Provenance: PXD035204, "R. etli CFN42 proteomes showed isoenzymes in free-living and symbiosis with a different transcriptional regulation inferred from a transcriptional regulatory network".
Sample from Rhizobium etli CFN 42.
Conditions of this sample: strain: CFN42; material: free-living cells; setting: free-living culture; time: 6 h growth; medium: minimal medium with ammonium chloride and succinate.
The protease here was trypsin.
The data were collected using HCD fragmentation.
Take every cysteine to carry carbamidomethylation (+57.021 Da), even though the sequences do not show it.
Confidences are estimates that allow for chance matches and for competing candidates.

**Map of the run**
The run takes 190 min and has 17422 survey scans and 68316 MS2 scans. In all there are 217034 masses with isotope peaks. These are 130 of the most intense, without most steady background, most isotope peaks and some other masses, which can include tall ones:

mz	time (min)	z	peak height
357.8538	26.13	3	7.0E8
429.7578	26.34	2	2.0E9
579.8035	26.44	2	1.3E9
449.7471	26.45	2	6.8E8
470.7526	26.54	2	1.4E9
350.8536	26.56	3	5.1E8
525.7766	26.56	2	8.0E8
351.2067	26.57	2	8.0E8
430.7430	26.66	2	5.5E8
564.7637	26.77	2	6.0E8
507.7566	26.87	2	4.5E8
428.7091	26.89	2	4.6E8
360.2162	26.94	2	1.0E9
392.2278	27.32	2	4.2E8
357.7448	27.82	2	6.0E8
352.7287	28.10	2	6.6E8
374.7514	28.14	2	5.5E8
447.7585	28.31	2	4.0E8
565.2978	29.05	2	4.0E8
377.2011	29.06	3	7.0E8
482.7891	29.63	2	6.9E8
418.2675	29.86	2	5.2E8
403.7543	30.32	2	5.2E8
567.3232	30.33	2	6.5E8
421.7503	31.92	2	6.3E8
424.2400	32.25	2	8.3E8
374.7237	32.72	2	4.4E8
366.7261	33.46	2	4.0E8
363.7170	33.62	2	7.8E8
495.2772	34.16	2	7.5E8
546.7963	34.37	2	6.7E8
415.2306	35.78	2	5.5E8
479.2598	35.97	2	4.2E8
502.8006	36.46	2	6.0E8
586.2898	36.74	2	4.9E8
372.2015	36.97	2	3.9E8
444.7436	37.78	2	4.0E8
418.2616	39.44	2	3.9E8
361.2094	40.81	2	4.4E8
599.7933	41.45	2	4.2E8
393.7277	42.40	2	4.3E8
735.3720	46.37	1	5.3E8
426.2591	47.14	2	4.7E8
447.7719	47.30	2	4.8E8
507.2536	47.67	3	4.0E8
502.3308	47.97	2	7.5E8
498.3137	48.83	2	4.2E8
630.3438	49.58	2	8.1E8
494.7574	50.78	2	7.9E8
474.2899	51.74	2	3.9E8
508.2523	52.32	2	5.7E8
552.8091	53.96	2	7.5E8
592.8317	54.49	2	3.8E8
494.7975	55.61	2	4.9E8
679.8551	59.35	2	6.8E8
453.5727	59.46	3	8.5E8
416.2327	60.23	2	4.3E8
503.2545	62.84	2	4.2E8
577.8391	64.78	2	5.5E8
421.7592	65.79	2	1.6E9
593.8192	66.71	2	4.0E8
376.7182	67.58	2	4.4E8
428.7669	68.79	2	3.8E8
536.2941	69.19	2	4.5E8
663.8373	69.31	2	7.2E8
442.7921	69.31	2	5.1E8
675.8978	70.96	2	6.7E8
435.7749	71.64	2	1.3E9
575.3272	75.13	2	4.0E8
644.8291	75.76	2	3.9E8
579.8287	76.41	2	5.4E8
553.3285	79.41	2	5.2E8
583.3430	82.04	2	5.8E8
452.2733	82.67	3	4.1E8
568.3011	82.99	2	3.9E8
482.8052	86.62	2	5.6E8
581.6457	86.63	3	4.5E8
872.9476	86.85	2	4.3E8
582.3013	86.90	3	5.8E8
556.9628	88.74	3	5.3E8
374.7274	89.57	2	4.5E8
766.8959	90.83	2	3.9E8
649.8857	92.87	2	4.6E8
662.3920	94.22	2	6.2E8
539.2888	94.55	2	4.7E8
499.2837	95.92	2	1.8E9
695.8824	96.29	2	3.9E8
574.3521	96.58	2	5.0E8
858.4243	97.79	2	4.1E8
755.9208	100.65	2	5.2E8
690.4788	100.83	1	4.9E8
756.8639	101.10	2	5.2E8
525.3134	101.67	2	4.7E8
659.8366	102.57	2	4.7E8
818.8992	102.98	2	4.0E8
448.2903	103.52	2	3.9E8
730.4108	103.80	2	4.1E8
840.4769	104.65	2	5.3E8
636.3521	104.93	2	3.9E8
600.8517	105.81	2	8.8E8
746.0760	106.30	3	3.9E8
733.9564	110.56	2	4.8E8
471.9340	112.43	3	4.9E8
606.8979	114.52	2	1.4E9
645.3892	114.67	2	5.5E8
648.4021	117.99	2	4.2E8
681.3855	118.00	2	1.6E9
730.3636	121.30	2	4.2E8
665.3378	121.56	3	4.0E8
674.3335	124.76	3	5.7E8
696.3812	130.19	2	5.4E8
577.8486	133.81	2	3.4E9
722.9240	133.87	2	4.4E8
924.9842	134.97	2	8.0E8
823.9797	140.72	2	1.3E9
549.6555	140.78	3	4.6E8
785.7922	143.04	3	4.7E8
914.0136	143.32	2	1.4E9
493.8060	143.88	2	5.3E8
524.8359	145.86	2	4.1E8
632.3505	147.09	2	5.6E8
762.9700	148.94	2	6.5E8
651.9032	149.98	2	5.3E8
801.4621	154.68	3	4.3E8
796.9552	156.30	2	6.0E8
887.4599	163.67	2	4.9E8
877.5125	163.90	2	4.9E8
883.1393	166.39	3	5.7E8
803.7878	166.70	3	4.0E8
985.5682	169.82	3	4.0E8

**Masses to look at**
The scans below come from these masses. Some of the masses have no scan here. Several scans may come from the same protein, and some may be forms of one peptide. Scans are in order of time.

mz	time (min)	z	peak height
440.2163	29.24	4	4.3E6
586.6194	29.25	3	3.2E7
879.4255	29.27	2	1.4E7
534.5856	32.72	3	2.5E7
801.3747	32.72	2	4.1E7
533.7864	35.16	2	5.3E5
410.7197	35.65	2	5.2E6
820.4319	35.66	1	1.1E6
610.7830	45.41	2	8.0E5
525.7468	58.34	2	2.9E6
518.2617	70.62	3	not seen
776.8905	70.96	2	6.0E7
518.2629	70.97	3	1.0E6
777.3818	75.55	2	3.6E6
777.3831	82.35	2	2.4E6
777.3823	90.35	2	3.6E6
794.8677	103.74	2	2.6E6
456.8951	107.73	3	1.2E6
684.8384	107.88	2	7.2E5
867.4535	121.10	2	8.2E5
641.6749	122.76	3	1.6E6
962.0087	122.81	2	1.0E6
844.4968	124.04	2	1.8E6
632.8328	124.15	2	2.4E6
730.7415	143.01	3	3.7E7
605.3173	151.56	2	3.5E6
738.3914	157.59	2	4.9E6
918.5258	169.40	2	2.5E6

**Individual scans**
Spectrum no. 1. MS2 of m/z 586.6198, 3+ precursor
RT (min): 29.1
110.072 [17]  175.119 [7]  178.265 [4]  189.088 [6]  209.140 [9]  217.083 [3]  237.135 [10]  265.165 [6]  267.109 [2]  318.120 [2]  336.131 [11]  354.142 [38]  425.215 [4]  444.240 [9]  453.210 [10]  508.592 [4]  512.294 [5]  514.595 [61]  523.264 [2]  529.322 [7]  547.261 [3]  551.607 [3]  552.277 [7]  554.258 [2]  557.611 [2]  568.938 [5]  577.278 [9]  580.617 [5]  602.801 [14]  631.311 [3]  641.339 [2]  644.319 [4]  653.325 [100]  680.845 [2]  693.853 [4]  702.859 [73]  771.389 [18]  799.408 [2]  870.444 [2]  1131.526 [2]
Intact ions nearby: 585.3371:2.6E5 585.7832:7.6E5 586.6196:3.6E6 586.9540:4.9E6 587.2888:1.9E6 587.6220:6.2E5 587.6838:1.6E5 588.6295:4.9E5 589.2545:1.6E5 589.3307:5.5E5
Interpretation: SEHVTTSEASAEPTRR, probability 0.99
Interpreted peaks: 110.07 imm(H), 175.12 y1, 189.09 a2, 209.14 int. HV-CO, 217.08 b2, 237.14 int. HV, 265.17 y4++, 267.11 int. EH, 336.13 b3-H2O, 354.14 b3, 425.22 a4, 444.24 y8++, 453.21 b4, 512.29 y4-NH3, 514.60 y14+++, 529.32 y4, 552.28 y10++, 554.26 b5, 557.61 y15+++, 580.62 p-H2O+++, 602.80 y11++, 641.34 y5-NH3, 644.32 y12-H2O++, 653.33 y12++, 693.85 y13-H2O++, 702.86 y13++, 771.39 y14++, 799.41 y7-NH3, 870.44 y8-NH3

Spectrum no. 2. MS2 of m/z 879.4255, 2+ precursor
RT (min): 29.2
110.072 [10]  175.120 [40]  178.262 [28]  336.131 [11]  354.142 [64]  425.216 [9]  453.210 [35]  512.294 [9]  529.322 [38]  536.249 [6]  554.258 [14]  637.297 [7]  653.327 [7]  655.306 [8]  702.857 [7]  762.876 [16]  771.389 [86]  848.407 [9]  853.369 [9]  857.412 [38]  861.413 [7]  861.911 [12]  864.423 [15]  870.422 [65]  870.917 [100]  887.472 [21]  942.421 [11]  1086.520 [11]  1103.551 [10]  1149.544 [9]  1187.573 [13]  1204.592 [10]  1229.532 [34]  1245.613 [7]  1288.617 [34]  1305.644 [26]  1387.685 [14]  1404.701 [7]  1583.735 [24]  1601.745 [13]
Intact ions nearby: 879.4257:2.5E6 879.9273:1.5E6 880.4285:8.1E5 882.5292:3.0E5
Same neutral mass as scan 1, at another charge and at about the same time. Recurring here: scan 1's b3, b4, b5, y1, y4, y12++, y13++ and y14++.
Interpretation: SEHVTTSEASAEPTRR, probability 0.99
Interpreted peaks: 110.07 imm(H), 175.12 y1, 336.13 b3-H2O, 354.14 b3, 425.22 a4, 453.21 b4, 512.29 y4-NH3, 529.32 y4, 536.25 b5-H2O, 554.26 b5, 637.30 b6-H2O, 653.33 y12++, 655.31 b6, 702.86 y13++, 762.88 y14-NH3++, 771.39 y14++, 853.37 b8-H2O, 870.42 p-H2O++, 870.92 p-NH3++, 887.47 y8, 942.42 b9, 1086.52 y10-NH3, 1103.55 y10, 1187.57 y11-NH3, 1204.59 y11, 1229.53 b12, 1288.62 y12-NH3, 1305.64 y12, 1387.69 y13-NH3, 1404.70 y13, 1583.74 b15

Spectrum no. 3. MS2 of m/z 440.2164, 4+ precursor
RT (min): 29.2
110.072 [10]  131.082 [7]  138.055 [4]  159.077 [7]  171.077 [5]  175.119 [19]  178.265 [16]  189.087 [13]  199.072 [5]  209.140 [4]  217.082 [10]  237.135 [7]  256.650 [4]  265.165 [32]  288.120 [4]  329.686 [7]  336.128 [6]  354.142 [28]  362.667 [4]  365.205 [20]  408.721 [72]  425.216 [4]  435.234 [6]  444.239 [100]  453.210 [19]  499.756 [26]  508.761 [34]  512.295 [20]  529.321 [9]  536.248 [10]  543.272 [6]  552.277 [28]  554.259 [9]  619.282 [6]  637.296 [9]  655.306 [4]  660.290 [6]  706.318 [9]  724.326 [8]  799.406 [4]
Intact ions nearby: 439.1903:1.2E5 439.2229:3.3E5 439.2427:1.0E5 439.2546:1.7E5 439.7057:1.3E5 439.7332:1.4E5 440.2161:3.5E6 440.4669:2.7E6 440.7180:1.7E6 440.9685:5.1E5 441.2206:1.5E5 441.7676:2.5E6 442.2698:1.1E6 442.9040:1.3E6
Same neutral mass as scan 2, at another charge and at about the same time. Recurring here: scan 2's b3, b4, b5, b6, y1 and y4.
Interpretation: SEHVTTSEASAEPTRR, probability 0.99
Interpreted peaks: 110.07 imm(H), 131.08 int. AS-CO, 159.08 int. AS, 175.12 y1, 189.09 a2, 199.07 b2-H2O, 209.14 int. HV-CO, 217.08 b2, 237.14 int. HV, 256.65 y4-NH3++, 265.17 y4++, 288.12 int. SEA, 329.69 y5++, 336.13 b3-H2O, 354.14 b3, 362.67 b7-H2O++, 365.21 y6++, 408.72 y7++, 425.22 a4, 435.23 y8-H2O++, 444.24 y8++, 453.21 b4, 499.76 y9-H2O++, 508.76 y9++, 512.30 y4-NH3, 529.32 y4, 536.25 b5-H2O, 543.27 y10-H2O++, 552.28 y10++, 554.26 b5, 637.30 b6-H2O, 655.31 b6, 724.33 b7-H2O, 799.41 y7-NH3

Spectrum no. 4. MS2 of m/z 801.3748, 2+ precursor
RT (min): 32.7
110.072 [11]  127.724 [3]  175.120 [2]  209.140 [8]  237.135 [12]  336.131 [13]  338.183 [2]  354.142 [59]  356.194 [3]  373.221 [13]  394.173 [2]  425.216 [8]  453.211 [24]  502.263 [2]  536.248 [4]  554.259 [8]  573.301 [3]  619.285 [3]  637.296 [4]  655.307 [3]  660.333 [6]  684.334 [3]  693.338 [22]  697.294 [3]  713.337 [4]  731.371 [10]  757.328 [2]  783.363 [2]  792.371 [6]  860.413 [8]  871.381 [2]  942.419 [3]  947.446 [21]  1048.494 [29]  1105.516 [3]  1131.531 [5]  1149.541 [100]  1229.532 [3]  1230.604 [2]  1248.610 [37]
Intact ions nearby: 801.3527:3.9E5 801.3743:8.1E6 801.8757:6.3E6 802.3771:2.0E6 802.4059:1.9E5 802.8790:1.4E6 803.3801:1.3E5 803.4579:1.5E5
Compared with scan 2, this peptide measures about 156.10 Da lighter. Shared peaks include scan 2's b3, b4, b5, b6, b9, b12 and y1. Shifted by that mass: scan 2's y4 to 373.22 (y3 here), y8 to 731.37 (y7 here), y10 to 947.45 (y9 here), y11 to 1048.49 (y10 here), y12 to 1149.54 (y11 here).
Interpretation: SEHVTTSEASAEPTR, probability 0.99
Interpreted peaks: 110.07 imm(H), 175.12 y1, 209.14 int. HV-CO, 237.14 int. HV, 336.13 b3-H2O, 338.18 int. HVT, 354.14 b3, 356.19 y3-NH3, 373.22 y3, 425.22 a4, 453.21 b4, 502.26 y4, 536.25 b5-H2O, 554.26 b5, 573.30 y5, 637.30 b6-H2O, 655.31 b6, 660.33 y6, 684.33 y13-H2O++, 693.34 y13++, 731.37 y7, 792.37 p-H2O++, 860.41 y8, 871.38 b8, 942.42 b9, 947.45 y9, 1048.49 y10, 1131.53 y11-H2O, 1149.54 y11, 1229.53 b12, 1230.60 y12-H2O, 1248.61 y12

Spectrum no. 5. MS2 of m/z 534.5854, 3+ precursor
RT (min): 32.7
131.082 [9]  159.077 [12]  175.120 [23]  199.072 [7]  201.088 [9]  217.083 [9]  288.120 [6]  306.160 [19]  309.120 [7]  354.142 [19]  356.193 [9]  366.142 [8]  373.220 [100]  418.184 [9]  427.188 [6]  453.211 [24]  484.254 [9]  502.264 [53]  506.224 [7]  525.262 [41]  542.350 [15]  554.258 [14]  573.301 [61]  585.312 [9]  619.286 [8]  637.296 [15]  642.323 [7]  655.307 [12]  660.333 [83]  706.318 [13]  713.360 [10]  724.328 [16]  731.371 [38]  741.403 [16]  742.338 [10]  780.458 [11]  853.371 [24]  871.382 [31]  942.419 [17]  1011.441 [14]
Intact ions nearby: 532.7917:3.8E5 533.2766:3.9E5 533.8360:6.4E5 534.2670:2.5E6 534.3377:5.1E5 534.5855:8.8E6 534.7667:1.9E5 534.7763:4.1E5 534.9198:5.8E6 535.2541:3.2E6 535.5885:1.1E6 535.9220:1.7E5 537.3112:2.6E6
Same neutral mass as scan 4, at another charge and at about the same time. Shared peaks include scan 4's b8, b9, y1, y3, y4, y5, y6 and y7.
Interpretation: SEHVTTSEASAEPTR, probability 0.99
Interpreted peaks: 131.08 int. AS-CO, 159.08 int. AS, 175.12 y1, 199.07 b2-H2O, 201.09 int. EA, 217.08 b2, 288.12 int. SEA, 354.14 b3, 356.19 y3-NH3, 373.22 y3, 427.19 b8-H2O++, 453.21 b4, 484.25 y4-H2O, 502.26 y4, 506.22 b10-H2O++, 554.26 b5, 573.30 y5, 637.30 b6-H2O, 642.32 y6-H2O, 655.31 b6, 660.33 y6, 713.36 y7-H2O, 724.33 b7-H2O, 731.37 y7, 742.34 b7, 853.37 b8-H2O, 871.38 b8, 942.42 b9, 1011.44 b10-H2O

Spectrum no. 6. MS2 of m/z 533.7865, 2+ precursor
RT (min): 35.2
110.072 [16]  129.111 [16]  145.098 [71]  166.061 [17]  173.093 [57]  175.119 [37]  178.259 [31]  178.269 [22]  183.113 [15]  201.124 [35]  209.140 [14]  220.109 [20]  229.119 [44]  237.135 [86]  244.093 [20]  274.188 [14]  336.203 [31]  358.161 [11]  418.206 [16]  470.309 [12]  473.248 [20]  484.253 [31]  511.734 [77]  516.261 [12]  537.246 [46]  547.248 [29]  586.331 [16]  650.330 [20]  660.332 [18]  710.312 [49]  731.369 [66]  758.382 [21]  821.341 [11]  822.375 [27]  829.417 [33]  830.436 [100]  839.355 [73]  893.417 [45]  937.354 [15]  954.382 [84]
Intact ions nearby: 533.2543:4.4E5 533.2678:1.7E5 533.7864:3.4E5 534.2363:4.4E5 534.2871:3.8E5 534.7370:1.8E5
Interpretation: VHVAGEAEVR, probability 0.99
Interpreted peaks: 110.07 imm(H), 175.12 y1, 209.14 a2, 237.14 b2, 274.19 y2, 336.20 b3, 484.25 y9++, 660.33 y6, 731.37 y7, 830.44 y8
Probable co-eluting peptide: LDEYEREN/2 at m/z 534.24, with 229.12 b2, 358.16 b3, 418.21 y3, 547.25 y4, 710.31 y5, 839.36 y6, 954.38 y7

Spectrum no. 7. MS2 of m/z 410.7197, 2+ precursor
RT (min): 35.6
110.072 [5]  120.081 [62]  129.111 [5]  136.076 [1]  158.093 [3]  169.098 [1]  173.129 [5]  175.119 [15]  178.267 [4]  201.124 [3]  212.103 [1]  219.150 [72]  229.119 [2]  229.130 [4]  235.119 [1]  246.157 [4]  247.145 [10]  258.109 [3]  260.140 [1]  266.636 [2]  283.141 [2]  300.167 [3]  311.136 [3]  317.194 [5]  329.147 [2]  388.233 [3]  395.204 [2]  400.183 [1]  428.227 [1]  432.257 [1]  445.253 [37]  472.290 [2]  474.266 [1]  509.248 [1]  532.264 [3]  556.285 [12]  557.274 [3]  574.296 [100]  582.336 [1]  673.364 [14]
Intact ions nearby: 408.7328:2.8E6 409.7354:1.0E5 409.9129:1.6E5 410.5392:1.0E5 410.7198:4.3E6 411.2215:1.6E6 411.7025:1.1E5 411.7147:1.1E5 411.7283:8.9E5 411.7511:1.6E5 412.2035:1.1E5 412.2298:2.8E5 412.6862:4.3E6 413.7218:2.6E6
Interpretation: FVEGAAAR, probability 0.99
Interpreted peaks: 120.08 imm(F), 158.09 y1-NH3, 175.12 y1, 201.12 int. VE-CO, 219.15 a2, 229.12 int. VE, 246.16 y2, 247.15 b2, 258.11 int. EGA, 300.17 y3-NH3, 317.19 y3, 329.15 int. EGAA, 388.23 y4, 428.23 y5-NH3, 445.25 y5, 556.29 y6-H2O, 557.27 b6-H2O, 574.30 y6, 673.36 y7

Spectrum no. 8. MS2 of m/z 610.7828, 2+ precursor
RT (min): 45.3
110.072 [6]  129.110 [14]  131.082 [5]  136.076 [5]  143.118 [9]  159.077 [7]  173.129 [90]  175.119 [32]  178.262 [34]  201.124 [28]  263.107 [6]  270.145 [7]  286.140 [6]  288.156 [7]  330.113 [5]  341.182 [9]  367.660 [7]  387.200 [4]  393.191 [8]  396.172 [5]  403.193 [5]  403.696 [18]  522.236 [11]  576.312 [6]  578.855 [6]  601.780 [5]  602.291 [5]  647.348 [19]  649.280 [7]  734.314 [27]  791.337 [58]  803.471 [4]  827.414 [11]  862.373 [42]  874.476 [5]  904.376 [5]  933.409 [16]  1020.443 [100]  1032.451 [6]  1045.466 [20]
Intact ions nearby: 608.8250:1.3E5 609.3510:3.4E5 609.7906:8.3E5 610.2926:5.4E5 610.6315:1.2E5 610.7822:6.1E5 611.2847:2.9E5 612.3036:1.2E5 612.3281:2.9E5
Interpretation: TVSAAGPDEMSR, probability 0.99
Interpreted peaks: 131.08 int. SA-CO, 159.08 int. SA, 173.13 a2, 175.12 y1, 201.12 b2, 270.15 b3-H2O, 288.16 b3, 341.18 b4-H2O, 367.66 y6++, 393.19 y3, 396.17 y7++, 522.24 y4, 601.78 p-H2O++, 734.31 y6, 791.34 y7, 862.37 y8, 933.41 y9, 1020.44 y10

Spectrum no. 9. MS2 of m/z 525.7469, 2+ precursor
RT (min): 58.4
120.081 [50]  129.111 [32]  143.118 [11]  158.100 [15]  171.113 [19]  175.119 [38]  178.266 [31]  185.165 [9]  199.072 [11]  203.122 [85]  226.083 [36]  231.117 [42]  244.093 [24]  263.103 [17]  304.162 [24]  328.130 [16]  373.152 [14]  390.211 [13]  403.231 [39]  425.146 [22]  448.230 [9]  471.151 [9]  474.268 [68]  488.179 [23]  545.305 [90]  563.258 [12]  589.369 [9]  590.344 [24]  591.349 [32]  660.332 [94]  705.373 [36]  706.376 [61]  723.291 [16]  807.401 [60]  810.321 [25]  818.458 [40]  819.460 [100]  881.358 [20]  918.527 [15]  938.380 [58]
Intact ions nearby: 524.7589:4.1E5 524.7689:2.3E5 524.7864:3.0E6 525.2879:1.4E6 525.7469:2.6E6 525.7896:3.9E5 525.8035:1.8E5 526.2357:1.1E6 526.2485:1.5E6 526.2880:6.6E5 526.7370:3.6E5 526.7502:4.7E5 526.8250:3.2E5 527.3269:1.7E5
Interpretation: ENFDAAVER, probability 0.99
Interpreted peaks: 120.08 imm(F), 143.12 int. AV-CO, 171.11 int. AV, 175.12 y1, 226.08 b2-H2O, 244.09 b2, 263.10 int. FD, 304.16 y2, 373.15 b3-H2O, 403.23 y3, 474.27 y4, 488.18 b4-H2O, 545.31 y5, 660.33 y6, 807.40 y7

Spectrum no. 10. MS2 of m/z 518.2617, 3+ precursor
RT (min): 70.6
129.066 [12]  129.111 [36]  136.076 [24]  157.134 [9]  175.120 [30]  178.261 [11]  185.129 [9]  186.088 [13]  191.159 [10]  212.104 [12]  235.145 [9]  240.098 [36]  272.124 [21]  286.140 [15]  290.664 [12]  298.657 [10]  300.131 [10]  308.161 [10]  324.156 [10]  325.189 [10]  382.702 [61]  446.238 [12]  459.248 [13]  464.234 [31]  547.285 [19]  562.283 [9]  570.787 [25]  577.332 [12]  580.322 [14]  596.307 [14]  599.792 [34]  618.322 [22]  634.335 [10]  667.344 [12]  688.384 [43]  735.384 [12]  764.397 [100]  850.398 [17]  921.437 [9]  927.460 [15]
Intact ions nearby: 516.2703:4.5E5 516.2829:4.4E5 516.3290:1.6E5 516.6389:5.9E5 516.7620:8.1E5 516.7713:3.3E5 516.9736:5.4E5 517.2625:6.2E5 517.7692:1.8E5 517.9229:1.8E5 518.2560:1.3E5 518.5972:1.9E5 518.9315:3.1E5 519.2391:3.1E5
Interpretation: NANLPPEAQATGVDR, probability 0.99
Interpreted peaks: 175.12 y1, 186.09 b2, 300.13 b3, 446.24 y4, 547.29 y5, 570.79 y11++, 618.32 y6

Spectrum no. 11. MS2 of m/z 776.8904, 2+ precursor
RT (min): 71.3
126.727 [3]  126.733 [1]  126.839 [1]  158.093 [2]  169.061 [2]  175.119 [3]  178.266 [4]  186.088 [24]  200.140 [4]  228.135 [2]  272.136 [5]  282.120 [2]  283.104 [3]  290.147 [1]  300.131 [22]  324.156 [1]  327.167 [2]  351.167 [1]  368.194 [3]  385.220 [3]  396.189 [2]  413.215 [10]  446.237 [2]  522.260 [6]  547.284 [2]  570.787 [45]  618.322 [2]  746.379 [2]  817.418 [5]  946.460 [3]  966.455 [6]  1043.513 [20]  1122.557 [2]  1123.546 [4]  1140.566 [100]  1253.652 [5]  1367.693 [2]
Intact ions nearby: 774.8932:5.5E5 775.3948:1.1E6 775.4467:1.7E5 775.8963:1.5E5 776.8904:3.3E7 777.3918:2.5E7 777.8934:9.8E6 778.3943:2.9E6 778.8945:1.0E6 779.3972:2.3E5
The same neutral mass as scan 10, in a different charge state. Shared peaks include that scan's b2, b3, y1, y4, y5, y6 and y11++.
Interpretation: NANLPPEAQATGVDR, probability 0.99
Interpreted peaks: 158.09 a2, 169.06 b2-NH3, 175.12 y1, 186.09 b2, 200.14 int. NL-CO, 228.14 int. NL, 272.14 a3, 282.12 b3-H2O, 283.10 b3-NH3, 290.15 y2, 300.13 b3, 324.16 int. PPE, 385.22 a4, 396.19 b4-NH3, 413.22 b4, 446.24 y4, 522.26 y10++, 547.28 y5, 570.79 y11++, 618.32 y6, 746.38 y7, 817.42 y8, 946.46 y9, 1043.51 y10, 1122.56 y11-H2O, 1123.55 y11-NH3, 1140.57 y11, 1253.65 y12, 1367.69 y13

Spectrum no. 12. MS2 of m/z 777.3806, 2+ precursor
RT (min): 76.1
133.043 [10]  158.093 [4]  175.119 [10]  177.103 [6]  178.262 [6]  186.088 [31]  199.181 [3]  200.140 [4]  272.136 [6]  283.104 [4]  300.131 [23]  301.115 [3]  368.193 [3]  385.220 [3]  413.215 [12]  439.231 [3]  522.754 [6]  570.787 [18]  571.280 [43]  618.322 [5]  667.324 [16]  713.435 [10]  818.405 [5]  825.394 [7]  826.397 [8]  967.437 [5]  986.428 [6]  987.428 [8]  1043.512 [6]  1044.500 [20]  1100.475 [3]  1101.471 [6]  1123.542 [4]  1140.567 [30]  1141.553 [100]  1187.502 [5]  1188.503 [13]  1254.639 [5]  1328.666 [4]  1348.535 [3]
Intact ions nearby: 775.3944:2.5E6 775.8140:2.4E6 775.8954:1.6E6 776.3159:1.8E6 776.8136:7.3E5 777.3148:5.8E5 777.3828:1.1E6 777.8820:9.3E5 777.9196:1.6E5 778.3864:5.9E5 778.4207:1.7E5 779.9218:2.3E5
Relative to scan 11, this peptide measures about 0.98 Da heavier. Shared peaks include scan 11's b2, b3, b4, y1 and y6. Moved by the same mass, divided by the ion's charge: that scan's y8 to 818.41, y10 to 1044.50, y10++ to 522.75, y11 to 1141.55, y11++ to 571.28.
Interpretation: NANLPPEAQ[+0.9840]ATGVDR, probability 0.98
Interpreted peaks: 158.09 a2, 175.12 y1, 186.09 b2, 272.14 a3, 283.10 b3-NH3, 300.13 b3, 385.22 a4, 413.22 b4, 522.75 y10++, 571.28 y11++, 618.32 y6, 818.41 y8, 1044.50 y10, 1123.54 y11-H2O, 1141.55 y11, 1254.64 y12

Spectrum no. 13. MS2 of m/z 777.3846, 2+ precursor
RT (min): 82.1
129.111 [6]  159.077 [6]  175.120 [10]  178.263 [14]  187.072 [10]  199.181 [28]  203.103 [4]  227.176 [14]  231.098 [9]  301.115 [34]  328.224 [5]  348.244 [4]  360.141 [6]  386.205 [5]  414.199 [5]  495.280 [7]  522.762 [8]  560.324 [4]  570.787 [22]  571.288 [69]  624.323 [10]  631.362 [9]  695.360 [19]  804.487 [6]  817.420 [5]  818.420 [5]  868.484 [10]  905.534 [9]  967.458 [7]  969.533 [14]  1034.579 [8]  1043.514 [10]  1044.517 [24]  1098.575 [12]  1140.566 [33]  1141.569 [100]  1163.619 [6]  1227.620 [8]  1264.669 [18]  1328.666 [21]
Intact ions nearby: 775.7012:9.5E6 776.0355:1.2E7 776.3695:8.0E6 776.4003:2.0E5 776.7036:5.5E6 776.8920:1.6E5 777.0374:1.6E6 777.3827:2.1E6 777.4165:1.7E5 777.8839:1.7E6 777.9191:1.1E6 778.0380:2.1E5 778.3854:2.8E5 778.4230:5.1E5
Against scan 11, the neutral mass is about 0.99 Da heavier. Shared peaks include scan 11's y1, y8, y10, y11 and y11++. Moved by the same mass: that scan's b2 to 187.07, b3 to 301.12, b4 to 414.20.
Interpretation: N[+0.9840]ANLPPEAQATGVDR, probability 0.75
Interpreted peaks: 159.08 a2, 175.12 y1, 187.07 b2, 301.12 b3, 386.21 a4, 414.20 b4, 570.79 y11++, 817.42 y8, 818.42 y8 isotope, 1043.51 y10, 1140.57 y11

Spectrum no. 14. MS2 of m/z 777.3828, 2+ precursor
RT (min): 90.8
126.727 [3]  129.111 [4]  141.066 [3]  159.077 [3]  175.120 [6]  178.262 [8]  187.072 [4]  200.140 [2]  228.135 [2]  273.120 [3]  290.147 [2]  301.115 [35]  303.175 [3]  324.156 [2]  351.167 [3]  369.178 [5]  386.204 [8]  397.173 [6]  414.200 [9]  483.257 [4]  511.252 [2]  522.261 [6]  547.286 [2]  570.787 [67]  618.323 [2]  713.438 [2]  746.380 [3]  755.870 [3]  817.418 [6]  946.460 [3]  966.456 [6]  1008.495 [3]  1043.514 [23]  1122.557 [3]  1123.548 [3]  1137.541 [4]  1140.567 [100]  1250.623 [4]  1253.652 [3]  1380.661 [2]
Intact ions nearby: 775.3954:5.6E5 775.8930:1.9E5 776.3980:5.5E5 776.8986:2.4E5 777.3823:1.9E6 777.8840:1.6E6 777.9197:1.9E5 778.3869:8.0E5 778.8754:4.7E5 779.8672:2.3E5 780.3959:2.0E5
Compared with scan 11, the neutral mass is about 0.98 Da heavier. The peaks in common include scan 11's y7, y8, y9, y10, y10++, y11, y11++ and y12. Shifted by that mass: scan 11's b2 to 187.07, b3 to 301.12, b4 to 414.20.
Interpretation: N[+0.9840]ANLPPEAQATGVDR, probability 0.95
Interpreted peaks: 159.08 a2, 175.12 y1, 187.07 b2, 200.14 int. NL-CO, 228.14 int. NL, 273.12 a3, 290.15 y2, 301.12 b3, 324.16 int. PPE, 386.20 a4, 397.17 b4-NH3, 414.20 b4, 483.26 a5, 511.25 b5, 522.26 y10++, 547.29 y5, 570.79 y11++, 618.32 y6, 746.38 y7, 817.42 y8, 946.46 y9, 1043.51 y10, 1122.56 y11-H2O, 1123.55 y11-NH3, 1140.57 y11, 1253.65 y12

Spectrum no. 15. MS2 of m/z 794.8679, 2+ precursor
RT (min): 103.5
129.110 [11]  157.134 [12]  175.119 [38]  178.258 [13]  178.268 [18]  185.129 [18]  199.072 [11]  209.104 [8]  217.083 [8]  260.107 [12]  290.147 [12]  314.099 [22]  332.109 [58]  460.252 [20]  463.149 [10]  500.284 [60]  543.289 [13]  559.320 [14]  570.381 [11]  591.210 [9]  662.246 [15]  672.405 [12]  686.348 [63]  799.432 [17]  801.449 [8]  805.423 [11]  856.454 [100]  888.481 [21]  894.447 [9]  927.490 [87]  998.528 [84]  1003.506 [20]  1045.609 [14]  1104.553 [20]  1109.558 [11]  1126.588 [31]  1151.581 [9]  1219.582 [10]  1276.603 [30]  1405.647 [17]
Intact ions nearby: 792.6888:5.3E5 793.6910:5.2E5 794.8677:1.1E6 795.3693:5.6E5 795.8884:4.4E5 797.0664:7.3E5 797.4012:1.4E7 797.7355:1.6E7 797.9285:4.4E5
Interpretation: DTDMQAAGLGEPIDR, probability 0.99
Interpreted peaks: 175.12 y1, 199.07 b2-H2O, 217.08 b2, 260.11 int. MQ, 290.15 y2, 314.10 b3-H2O, 332.11 b3, 463.15 b4, 500.28 y4, 591.21 b5, 662.25 b6, 686.35 y6, 799.43 y7, 856.45 y8, 927.49 y9, 998.53 y10, 1109.56 y11-NH3, 1126.59 y11

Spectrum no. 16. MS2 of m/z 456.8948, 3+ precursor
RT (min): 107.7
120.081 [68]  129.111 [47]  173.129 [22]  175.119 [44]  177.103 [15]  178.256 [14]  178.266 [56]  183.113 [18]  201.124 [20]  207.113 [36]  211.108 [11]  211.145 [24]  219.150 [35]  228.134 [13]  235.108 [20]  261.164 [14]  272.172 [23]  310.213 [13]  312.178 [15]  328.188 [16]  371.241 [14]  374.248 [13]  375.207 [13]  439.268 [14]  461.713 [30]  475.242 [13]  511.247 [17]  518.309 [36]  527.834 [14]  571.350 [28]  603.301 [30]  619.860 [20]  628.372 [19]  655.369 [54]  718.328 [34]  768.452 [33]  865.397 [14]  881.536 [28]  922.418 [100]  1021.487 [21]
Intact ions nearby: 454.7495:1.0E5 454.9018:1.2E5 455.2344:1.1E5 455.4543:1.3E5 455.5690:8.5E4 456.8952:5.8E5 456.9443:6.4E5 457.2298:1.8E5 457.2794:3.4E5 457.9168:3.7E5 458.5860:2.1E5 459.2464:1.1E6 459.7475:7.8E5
Interpretation: LSFVGFDQYHR, probability 0.99
Interpreted peaks: 120.08 imm(F), 173.13 a2, 175.12 y1, 183.11 b2-H2O, 201.12 b2, 207.11 int. SF-CO, 235.11 int. SF, 312.18 y2, 461.71 y7++, 475.24 y3, 511.25 y8++, 603.30 y4, 718.33 y5, 865.40 y6, 922.42 y7, 1021.49 y8

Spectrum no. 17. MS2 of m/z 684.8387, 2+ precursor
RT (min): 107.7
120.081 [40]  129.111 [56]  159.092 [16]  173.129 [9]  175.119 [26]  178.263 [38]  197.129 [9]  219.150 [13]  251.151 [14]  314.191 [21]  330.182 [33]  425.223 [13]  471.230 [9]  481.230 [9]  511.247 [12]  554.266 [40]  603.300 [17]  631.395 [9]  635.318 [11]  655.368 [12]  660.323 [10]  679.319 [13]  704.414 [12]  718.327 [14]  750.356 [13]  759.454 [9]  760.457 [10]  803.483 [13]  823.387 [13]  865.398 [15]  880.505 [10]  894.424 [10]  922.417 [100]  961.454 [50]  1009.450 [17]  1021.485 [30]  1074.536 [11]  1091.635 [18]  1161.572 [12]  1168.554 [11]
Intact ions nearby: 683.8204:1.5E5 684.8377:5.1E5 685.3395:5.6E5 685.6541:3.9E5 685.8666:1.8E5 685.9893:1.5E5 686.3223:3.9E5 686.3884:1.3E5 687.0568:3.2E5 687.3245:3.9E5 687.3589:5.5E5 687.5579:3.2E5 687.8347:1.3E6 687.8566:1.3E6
Same neutral mass as scan 16, in a different charge state and at about the same time. Shared peaks include scan 16's y1, y4, y5, y6, y7, y8 and y8++.
Interpretation: LSFVGFDQYHR, probability 0.99
Interpreted peaks: 120.08 imm(F), 173.13 a2, 175.12 y1, 330.18 b3-H2O, 511.25 y8++, 603.30 y4, 718.33 y5, 865.40 y6, 922.42 y7, 1021.49 y8, 1168.55 y9

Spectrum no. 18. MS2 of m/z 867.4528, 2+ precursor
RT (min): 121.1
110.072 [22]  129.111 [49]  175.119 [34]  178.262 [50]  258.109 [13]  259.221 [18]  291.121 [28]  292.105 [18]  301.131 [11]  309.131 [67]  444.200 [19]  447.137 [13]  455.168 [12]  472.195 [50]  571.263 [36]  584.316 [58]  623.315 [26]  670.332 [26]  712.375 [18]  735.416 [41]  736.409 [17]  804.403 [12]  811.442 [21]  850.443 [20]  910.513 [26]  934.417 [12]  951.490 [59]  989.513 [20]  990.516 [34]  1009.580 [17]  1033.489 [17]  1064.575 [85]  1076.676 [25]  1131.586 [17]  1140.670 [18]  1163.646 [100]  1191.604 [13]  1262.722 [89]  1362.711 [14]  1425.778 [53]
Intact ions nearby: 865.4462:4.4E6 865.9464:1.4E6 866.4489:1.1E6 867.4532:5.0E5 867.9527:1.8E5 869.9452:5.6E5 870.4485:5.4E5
Interpretation: GNHYVVLTDGTAIFAR, probability 0.99
Interpreted peaks: 110.07 imm(H), 175.12 y1, 291.12 b3-H2O, 292.11 b3-NH3, 301.13 int. HY, 309.13 b3, 444.20 a4, 455.17 b4-NH3, 472.20 b4, 571.26 b5, 670.33 b6, 735.42 y7, 850.44 y8, 951.49 y9, 1064.58 y10, 1163.65 y11, 1262.72 y12, 1425.78 y13

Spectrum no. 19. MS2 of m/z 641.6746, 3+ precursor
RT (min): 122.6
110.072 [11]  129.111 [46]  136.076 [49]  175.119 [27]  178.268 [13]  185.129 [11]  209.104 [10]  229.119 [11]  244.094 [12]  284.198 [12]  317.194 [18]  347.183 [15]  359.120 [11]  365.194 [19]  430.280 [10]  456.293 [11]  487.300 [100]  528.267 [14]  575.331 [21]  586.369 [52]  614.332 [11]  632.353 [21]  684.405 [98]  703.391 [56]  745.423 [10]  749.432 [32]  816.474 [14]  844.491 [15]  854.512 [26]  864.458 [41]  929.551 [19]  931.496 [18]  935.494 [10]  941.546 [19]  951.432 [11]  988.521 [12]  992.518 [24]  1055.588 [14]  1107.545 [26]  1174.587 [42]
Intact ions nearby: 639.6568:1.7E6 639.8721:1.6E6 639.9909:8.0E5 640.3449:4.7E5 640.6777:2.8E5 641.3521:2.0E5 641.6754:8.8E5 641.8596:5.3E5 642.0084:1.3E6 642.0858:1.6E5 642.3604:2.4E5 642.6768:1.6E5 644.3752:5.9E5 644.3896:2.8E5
Interpretation: HVQPIGALDGADYVGIAAR, probability 0.99
Interpreted peaks: 110.07 imm(H), 136.08 imm(Y), 175.12 y1, 185.13 int. AL, 229.12 int. LD, 244.09 int. DGA, 317.19 y3, 347.18 b3-H2O, 359.12 int. DGAD, 365.19 b3, 430.28 y4, 487.30 y5, 575.33 b5, 586.37 y6, 632.35 b6, 703.39 b7, 749.43 y7, 816.47 b8, 864.46 y8, 931.50 b9, 935.49 y9, 988.52 b10, 992.52 y10, 1107.55 y11, 1174.59 b12

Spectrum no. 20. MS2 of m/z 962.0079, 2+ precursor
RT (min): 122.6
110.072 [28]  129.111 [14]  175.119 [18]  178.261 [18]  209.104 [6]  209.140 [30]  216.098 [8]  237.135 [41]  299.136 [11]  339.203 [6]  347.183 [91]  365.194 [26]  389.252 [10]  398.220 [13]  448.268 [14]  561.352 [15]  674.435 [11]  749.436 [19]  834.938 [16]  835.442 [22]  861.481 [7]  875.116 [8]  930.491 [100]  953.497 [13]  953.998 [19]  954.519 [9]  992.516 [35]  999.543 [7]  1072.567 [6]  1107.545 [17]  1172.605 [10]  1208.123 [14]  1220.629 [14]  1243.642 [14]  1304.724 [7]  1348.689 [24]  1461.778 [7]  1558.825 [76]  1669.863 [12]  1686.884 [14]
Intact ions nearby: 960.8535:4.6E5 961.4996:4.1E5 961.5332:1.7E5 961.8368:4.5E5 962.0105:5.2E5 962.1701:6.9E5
Same neutral mass as scan 19, in a different charge state and at about the same time. Recurring here: scan 19's b3, y1, y7, y10 and y11.
Interpretation: HVQPIGALDGADYVGIAAR, probability 0.99
Interpreted peaks: 110.07 imm(H), 175.12 y1, 209.14 a2, 237.14 b2, 339.20 int. QPI, 347.18 b3-H2O, 365.19 b3, 749.44 y7, 834.94 y17-H2O++, 835.44 y17-H2O++ isotope, 953.50 p-NH3++, 954.00 p-NH3++ isotope, 992.52 y10, 1107.55 y11, 1220.63 y12, 1348.69 y14, 1461.78 y15, 1558.83 y16, 1669.86 y17-NH3, 1686.88 y17

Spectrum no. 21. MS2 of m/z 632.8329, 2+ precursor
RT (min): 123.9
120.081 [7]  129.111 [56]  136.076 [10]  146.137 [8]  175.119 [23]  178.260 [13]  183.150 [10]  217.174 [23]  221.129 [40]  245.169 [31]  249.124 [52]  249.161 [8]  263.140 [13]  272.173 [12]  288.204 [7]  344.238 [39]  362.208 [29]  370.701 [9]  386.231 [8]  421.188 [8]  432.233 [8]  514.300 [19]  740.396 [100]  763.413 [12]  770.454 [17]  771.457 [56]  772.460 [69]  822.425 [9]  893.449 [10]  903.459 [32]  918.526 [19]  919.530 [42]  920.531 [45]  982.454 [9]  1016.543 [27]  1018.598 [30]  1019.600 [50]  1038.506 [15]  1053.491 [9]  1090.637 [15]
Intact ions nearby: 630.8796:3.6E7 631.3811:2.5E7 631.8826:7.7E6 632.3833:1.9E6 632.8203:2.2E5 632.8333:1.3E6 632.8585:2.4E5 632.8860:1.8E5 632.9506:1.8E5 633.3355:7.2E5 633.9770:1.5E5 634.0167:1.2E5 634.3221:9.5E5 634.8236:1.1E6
Interpretation: TFLYPEPELR, probability 0.99
Interpreted peaks: 120.08 imm(F), 136.08 imm(Y), 175.12 y1, 221.13 a2, 249.12 b2, 288.20 y2, 362.21 b3, 370.70 y6++, 514.30 y4, 740.40 y6, 903.46 y7, 1016.54 y8

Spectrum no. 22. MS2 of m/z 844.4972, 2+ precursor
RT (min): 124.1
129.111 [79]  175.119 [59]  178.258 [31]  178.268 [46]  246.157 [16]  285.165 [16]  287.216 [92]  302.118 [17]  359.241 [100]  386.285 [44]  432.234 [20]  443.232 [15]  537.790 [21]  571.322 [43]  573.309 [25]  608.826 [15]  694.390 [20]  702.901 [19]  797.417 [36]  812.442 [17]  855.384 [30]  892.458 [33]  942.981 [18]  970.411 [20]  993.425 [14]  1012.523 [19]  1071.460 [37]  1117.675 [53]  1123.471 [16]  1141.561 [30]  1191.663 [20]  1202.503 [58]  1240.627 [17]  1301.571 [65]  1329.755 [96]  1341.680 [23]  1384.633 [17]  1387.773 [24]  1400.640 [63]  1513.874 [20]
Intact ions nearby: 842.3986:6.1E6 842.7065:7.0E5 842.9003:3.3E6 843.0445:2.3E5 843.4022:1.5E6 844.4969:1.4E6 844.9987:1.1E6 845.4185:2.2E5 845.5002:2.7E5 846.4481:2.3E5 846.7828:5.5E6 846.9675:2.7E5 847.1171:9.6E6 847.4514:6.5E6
Interpretation: VALPVAALRPEPDLAR, probability 0.90
Interpreted peaks: 175.12 y1, 246.16 y2, 359.24 y3, 571.32 y5, 694.39 y13-NH3++, 702.90 y13++, 797.42 y7, 1117.68 b11, 1329.76 b13, 1387.77 y13-NH3, 1513.87 b15

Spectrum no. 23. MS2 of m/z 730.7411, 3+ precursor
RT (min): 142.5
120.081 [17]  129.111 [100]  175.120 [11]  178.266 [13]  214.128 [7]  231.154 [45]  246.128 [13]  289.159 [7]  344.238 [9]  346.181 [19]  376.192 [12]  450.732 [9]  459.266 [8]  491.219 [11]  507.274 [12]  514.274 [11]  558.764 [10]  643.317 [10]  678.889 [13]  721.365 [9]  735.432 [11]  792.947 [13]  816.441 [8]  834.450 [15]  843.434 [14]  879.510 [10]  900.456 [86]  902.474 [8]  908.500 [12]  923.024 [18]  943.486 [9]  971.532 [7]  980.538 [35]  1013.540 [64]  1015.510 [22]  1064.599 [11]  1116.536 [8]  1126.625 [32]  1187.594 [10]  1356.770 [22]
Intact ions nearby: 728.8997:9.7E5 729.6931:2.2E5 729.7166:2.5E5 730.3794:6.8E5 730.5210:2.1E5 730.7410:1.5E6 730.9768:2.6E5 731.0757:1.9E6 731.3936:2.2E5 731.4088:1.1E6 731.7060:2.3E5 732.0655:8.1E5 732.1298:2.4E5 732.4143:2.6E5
Interpretation: no confident match

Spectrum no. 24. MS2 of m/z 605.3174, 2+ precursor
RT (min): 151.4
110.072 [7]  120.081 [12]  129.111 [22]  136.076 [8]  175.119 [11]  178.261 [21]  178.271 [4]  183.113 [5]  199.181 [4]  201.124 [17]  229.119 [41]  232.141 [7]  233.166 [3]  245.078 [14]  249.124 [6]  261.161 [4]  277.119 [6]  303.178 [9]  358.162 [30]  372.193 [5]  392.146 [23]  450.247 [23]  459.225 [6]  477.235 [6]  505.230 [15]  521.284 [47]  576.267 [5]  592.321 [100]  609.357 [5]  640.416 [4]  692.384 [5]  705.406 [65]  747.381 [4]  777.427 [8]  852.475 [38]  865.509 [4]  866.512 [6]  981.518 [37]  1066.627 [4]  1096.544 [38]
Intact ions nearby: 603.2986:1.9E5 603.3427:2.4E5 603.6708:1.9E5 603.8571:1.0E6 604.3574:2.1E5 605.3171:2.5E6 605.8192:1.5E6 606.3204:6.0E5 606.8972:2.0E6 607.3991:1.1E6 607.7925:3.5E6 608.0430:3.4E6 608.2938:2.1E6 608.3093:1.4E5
Interpretation: IDEFLAAFAGR, probability 0.99
Interpreted peaks: 120.08 imm(F), 175.12 y1, 201.12 a2, 229.12 b2, 232.14 y2, 233.17 int. FL-CO, 245.08 int. DE, 249.12 int. EF-CO, 261.16 int. FL, 277.12 int. EF, 303.18 y3, 358.16 b3, 392.15 int. DEF, 450.25 y4, 477.24 a4, 505.23 b4, 521.28 y5, 592.32 y6, 705.41 y7, 852.48 y8, 981.52 y9, 1096.54 y10

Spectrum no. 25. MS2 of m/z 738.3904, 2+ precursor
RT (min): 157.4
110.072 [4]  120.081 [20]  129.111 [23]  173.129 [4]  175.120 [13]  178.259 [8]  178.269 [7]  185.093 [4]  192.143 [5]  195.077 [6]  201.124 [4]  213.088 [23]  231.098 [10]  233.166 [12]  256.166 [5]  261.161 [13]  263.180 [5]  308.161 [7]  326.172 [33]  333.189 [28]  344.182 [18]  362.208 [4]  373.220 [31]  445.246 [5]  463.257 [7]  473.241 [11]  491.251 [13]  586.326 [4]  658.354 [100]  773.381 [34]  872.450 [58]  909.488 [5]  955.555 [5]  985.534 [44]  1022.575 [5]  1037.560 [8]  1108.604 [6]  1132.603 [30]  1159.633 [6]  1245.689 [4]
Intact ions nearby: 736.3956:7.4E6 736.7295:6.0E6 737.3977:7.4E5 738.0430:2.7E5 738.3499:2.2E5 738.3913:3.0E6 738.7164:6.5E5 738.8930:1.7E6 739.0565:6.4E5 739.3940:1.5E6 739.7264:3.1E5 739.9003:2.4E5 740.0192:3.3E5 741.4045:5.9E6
Interpretation: ETLFIVDPIDGTR, probability 0.99
Interpreted peaks: 120.08 imm(F), 175.12 y1, 213.09 b2-H2O, 231.10 b2, 233.17 int. LF-CO, 261.16 int. LF, 326.17 b3-H2O, 333.19 y3, 344.18 b3, 362.21 int. TLF, 463.26 a4, 473.24 b4-H2O, 491.25 b4, 586.33 b5-H2O, 658.35 y6, 773.38 y7, 872.45 y8, 985.53 y9, 1132.60 y10, 1245.69 y11

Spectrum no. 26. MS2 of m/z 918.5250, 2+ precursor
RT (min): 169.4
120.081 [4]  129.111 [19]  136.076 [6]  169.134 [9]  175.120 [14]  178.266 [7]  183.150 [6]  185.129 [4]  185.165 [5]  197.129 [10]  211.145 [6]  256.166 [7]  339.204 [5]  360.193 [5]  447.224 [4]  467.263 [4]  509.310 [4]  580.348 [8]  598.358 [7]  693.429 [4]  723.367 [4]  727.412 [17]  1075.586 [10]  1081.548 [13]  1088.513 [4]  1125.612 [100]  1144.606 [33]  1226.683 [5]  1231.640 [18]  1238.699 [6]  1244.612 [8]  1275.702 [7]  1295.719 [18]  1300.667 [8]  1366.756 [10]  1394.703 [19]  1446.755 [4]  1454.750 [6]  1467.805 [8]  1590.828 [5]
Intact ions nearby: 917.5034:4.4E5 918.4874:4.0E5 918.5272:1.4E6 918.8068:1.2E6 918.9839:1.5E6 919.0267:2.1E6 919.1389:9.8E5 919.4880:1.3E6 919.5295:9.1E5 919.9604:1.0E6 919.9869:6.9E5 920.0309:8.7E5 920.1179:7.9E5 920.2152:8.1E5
Interpretation: LAALTAGLPMAVPGVAIDR, probability 0.99
Interpreted peaks: 169.13 int. VP-CO, 175.12 y1, 183.15 int. LP-CO, 185.13 b2, 197.13 int. VP, 211.15 int. LP, 256.17 b3, 339.20 int. AGLP, 580.35 b7-H2O, 598.36 b7, 693.43 b8-H2O, 727.41 y7, 1125.61 y11, 1238.70 y12, 1295.72 y13, 1366.76 y14, 1467.81 y15

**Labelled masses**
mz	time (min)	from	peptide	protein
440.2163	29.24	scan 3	SEHVTTSEASAEPTRR	fbcF
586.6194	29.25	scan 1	SEHVTTSEASAEPTRR	fbcF
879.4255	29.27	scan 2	SEHVTTSEASAEPTRR	fbcF
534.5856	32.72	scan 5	SEHVTTSEASAEPTR	fbcF
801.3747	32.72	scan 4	SEHVTTSEASAEPTR	fbcF
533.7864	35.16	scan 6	VHVAGEAEVR	Endopeptidase-related protein (Q2KDP5)
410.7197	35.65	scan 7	FVEGAAAR	Endopeptidase-related protein (Q2KDP5)
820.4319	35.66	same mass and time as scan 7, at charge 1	FVEGAAAR	Endopeptidase-related protein (Q2KDP5)
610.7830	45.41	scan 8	TVSAAGPDEMSR	Probable inositol monophosphatase protein (Q2KBY3)
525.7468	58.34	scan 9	ENFDAAVER	Endopeptidase-related protein (Q2KDP5)
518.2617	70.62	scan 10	NANLPPEAQATGVDR	fbcF
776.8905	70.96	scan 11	NANLPPEAQATGVDR	fbcF
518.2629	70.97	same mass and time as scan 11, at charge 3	NANLPPEAQATGVDR	fbcF
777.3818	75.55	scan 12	NANLPPEAQ[+0.9840]ATGVDR	fbcF
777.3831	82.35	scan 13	N[+0.9840]ANLPPEAQATGVDR (uncertain)	fbcF, if the peptide is right
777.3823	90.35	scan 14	N[+0.9840]ANLPPEAQATGVDR	fbcF
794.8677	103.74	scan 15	DTDMQAAGLGEPIDR	Endopeptidase-related protein (Q2KDP5)
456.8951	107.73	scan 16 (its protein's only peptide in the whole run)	LSFVGFDQYHR	Probable sugar ABC transporter, permease protein (Q2K7E9) (rests on one peptide)
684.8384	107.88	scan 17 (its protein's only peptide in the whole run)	LSFVGFDQYHR	Probable sugar ABC transporter, permease protein (Q2K7E9) (rests on one peptide)
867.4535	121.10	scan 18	GNHYVVLTDGTAIFAR	Endopeptidase-related protein (Q2KDP5)
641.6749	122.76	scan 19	HVQPIGALDGADYVGIAAR	Endopeptidase-related protein (Q2KDP5)
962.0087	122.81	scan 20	HVQPIGALDGADYVGIAAR	Endopeptidase-related protein (Q2KDP5)
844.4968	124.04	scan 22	VALPVAALRPEPDLAR	Endopeptidase-related protein (Q2KDP5)
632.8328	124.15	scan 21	TFLYPEPELR	Endopeptidase-related protein (Q2KDP5)
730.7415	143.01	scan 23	unknown	-
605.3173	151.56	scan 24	IDEFLAAFAGR	Probable inositol monophosphatase protein (Q2KBY3)
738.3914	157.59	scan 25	ETLFIVDPIDGTR	Probable inositol monophosphatase protein (Q2KBY3)
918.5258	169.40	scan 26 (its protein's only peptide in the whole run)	LAALTAGLPMAVPGVAIDR	phbAf (rests on one peptide)

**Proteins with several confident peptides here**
- Scans 1, 2, 3, 4, 5, 10, 11, 12 and 14: 3 peptides of Ubiquinol-cytochrome c reductase iron-sulfur subunit (fbcF, Q2K5T1). These scans cover residues 2-17 and 105-119 of its 192 residues. Scan 13 may belong here too.
- Scans 6, 7, 9, 15, 18, 19, 20, 21 and 22: 8 peptides of Endopeptidase-related protein (RHE_CH00217, Q2KDP5). These scans cover residues 29-52, 108-117, 130-174, 210-224 and 261-269 of its 285 residues.
- Scans 8, 24 and 25: 3 peptides of Probable inositol monophosphatase protein (RHE_CH00842, Q2KBY3). These scans cover residues 86-98, 149-160 and 256-266 of its 269 residues.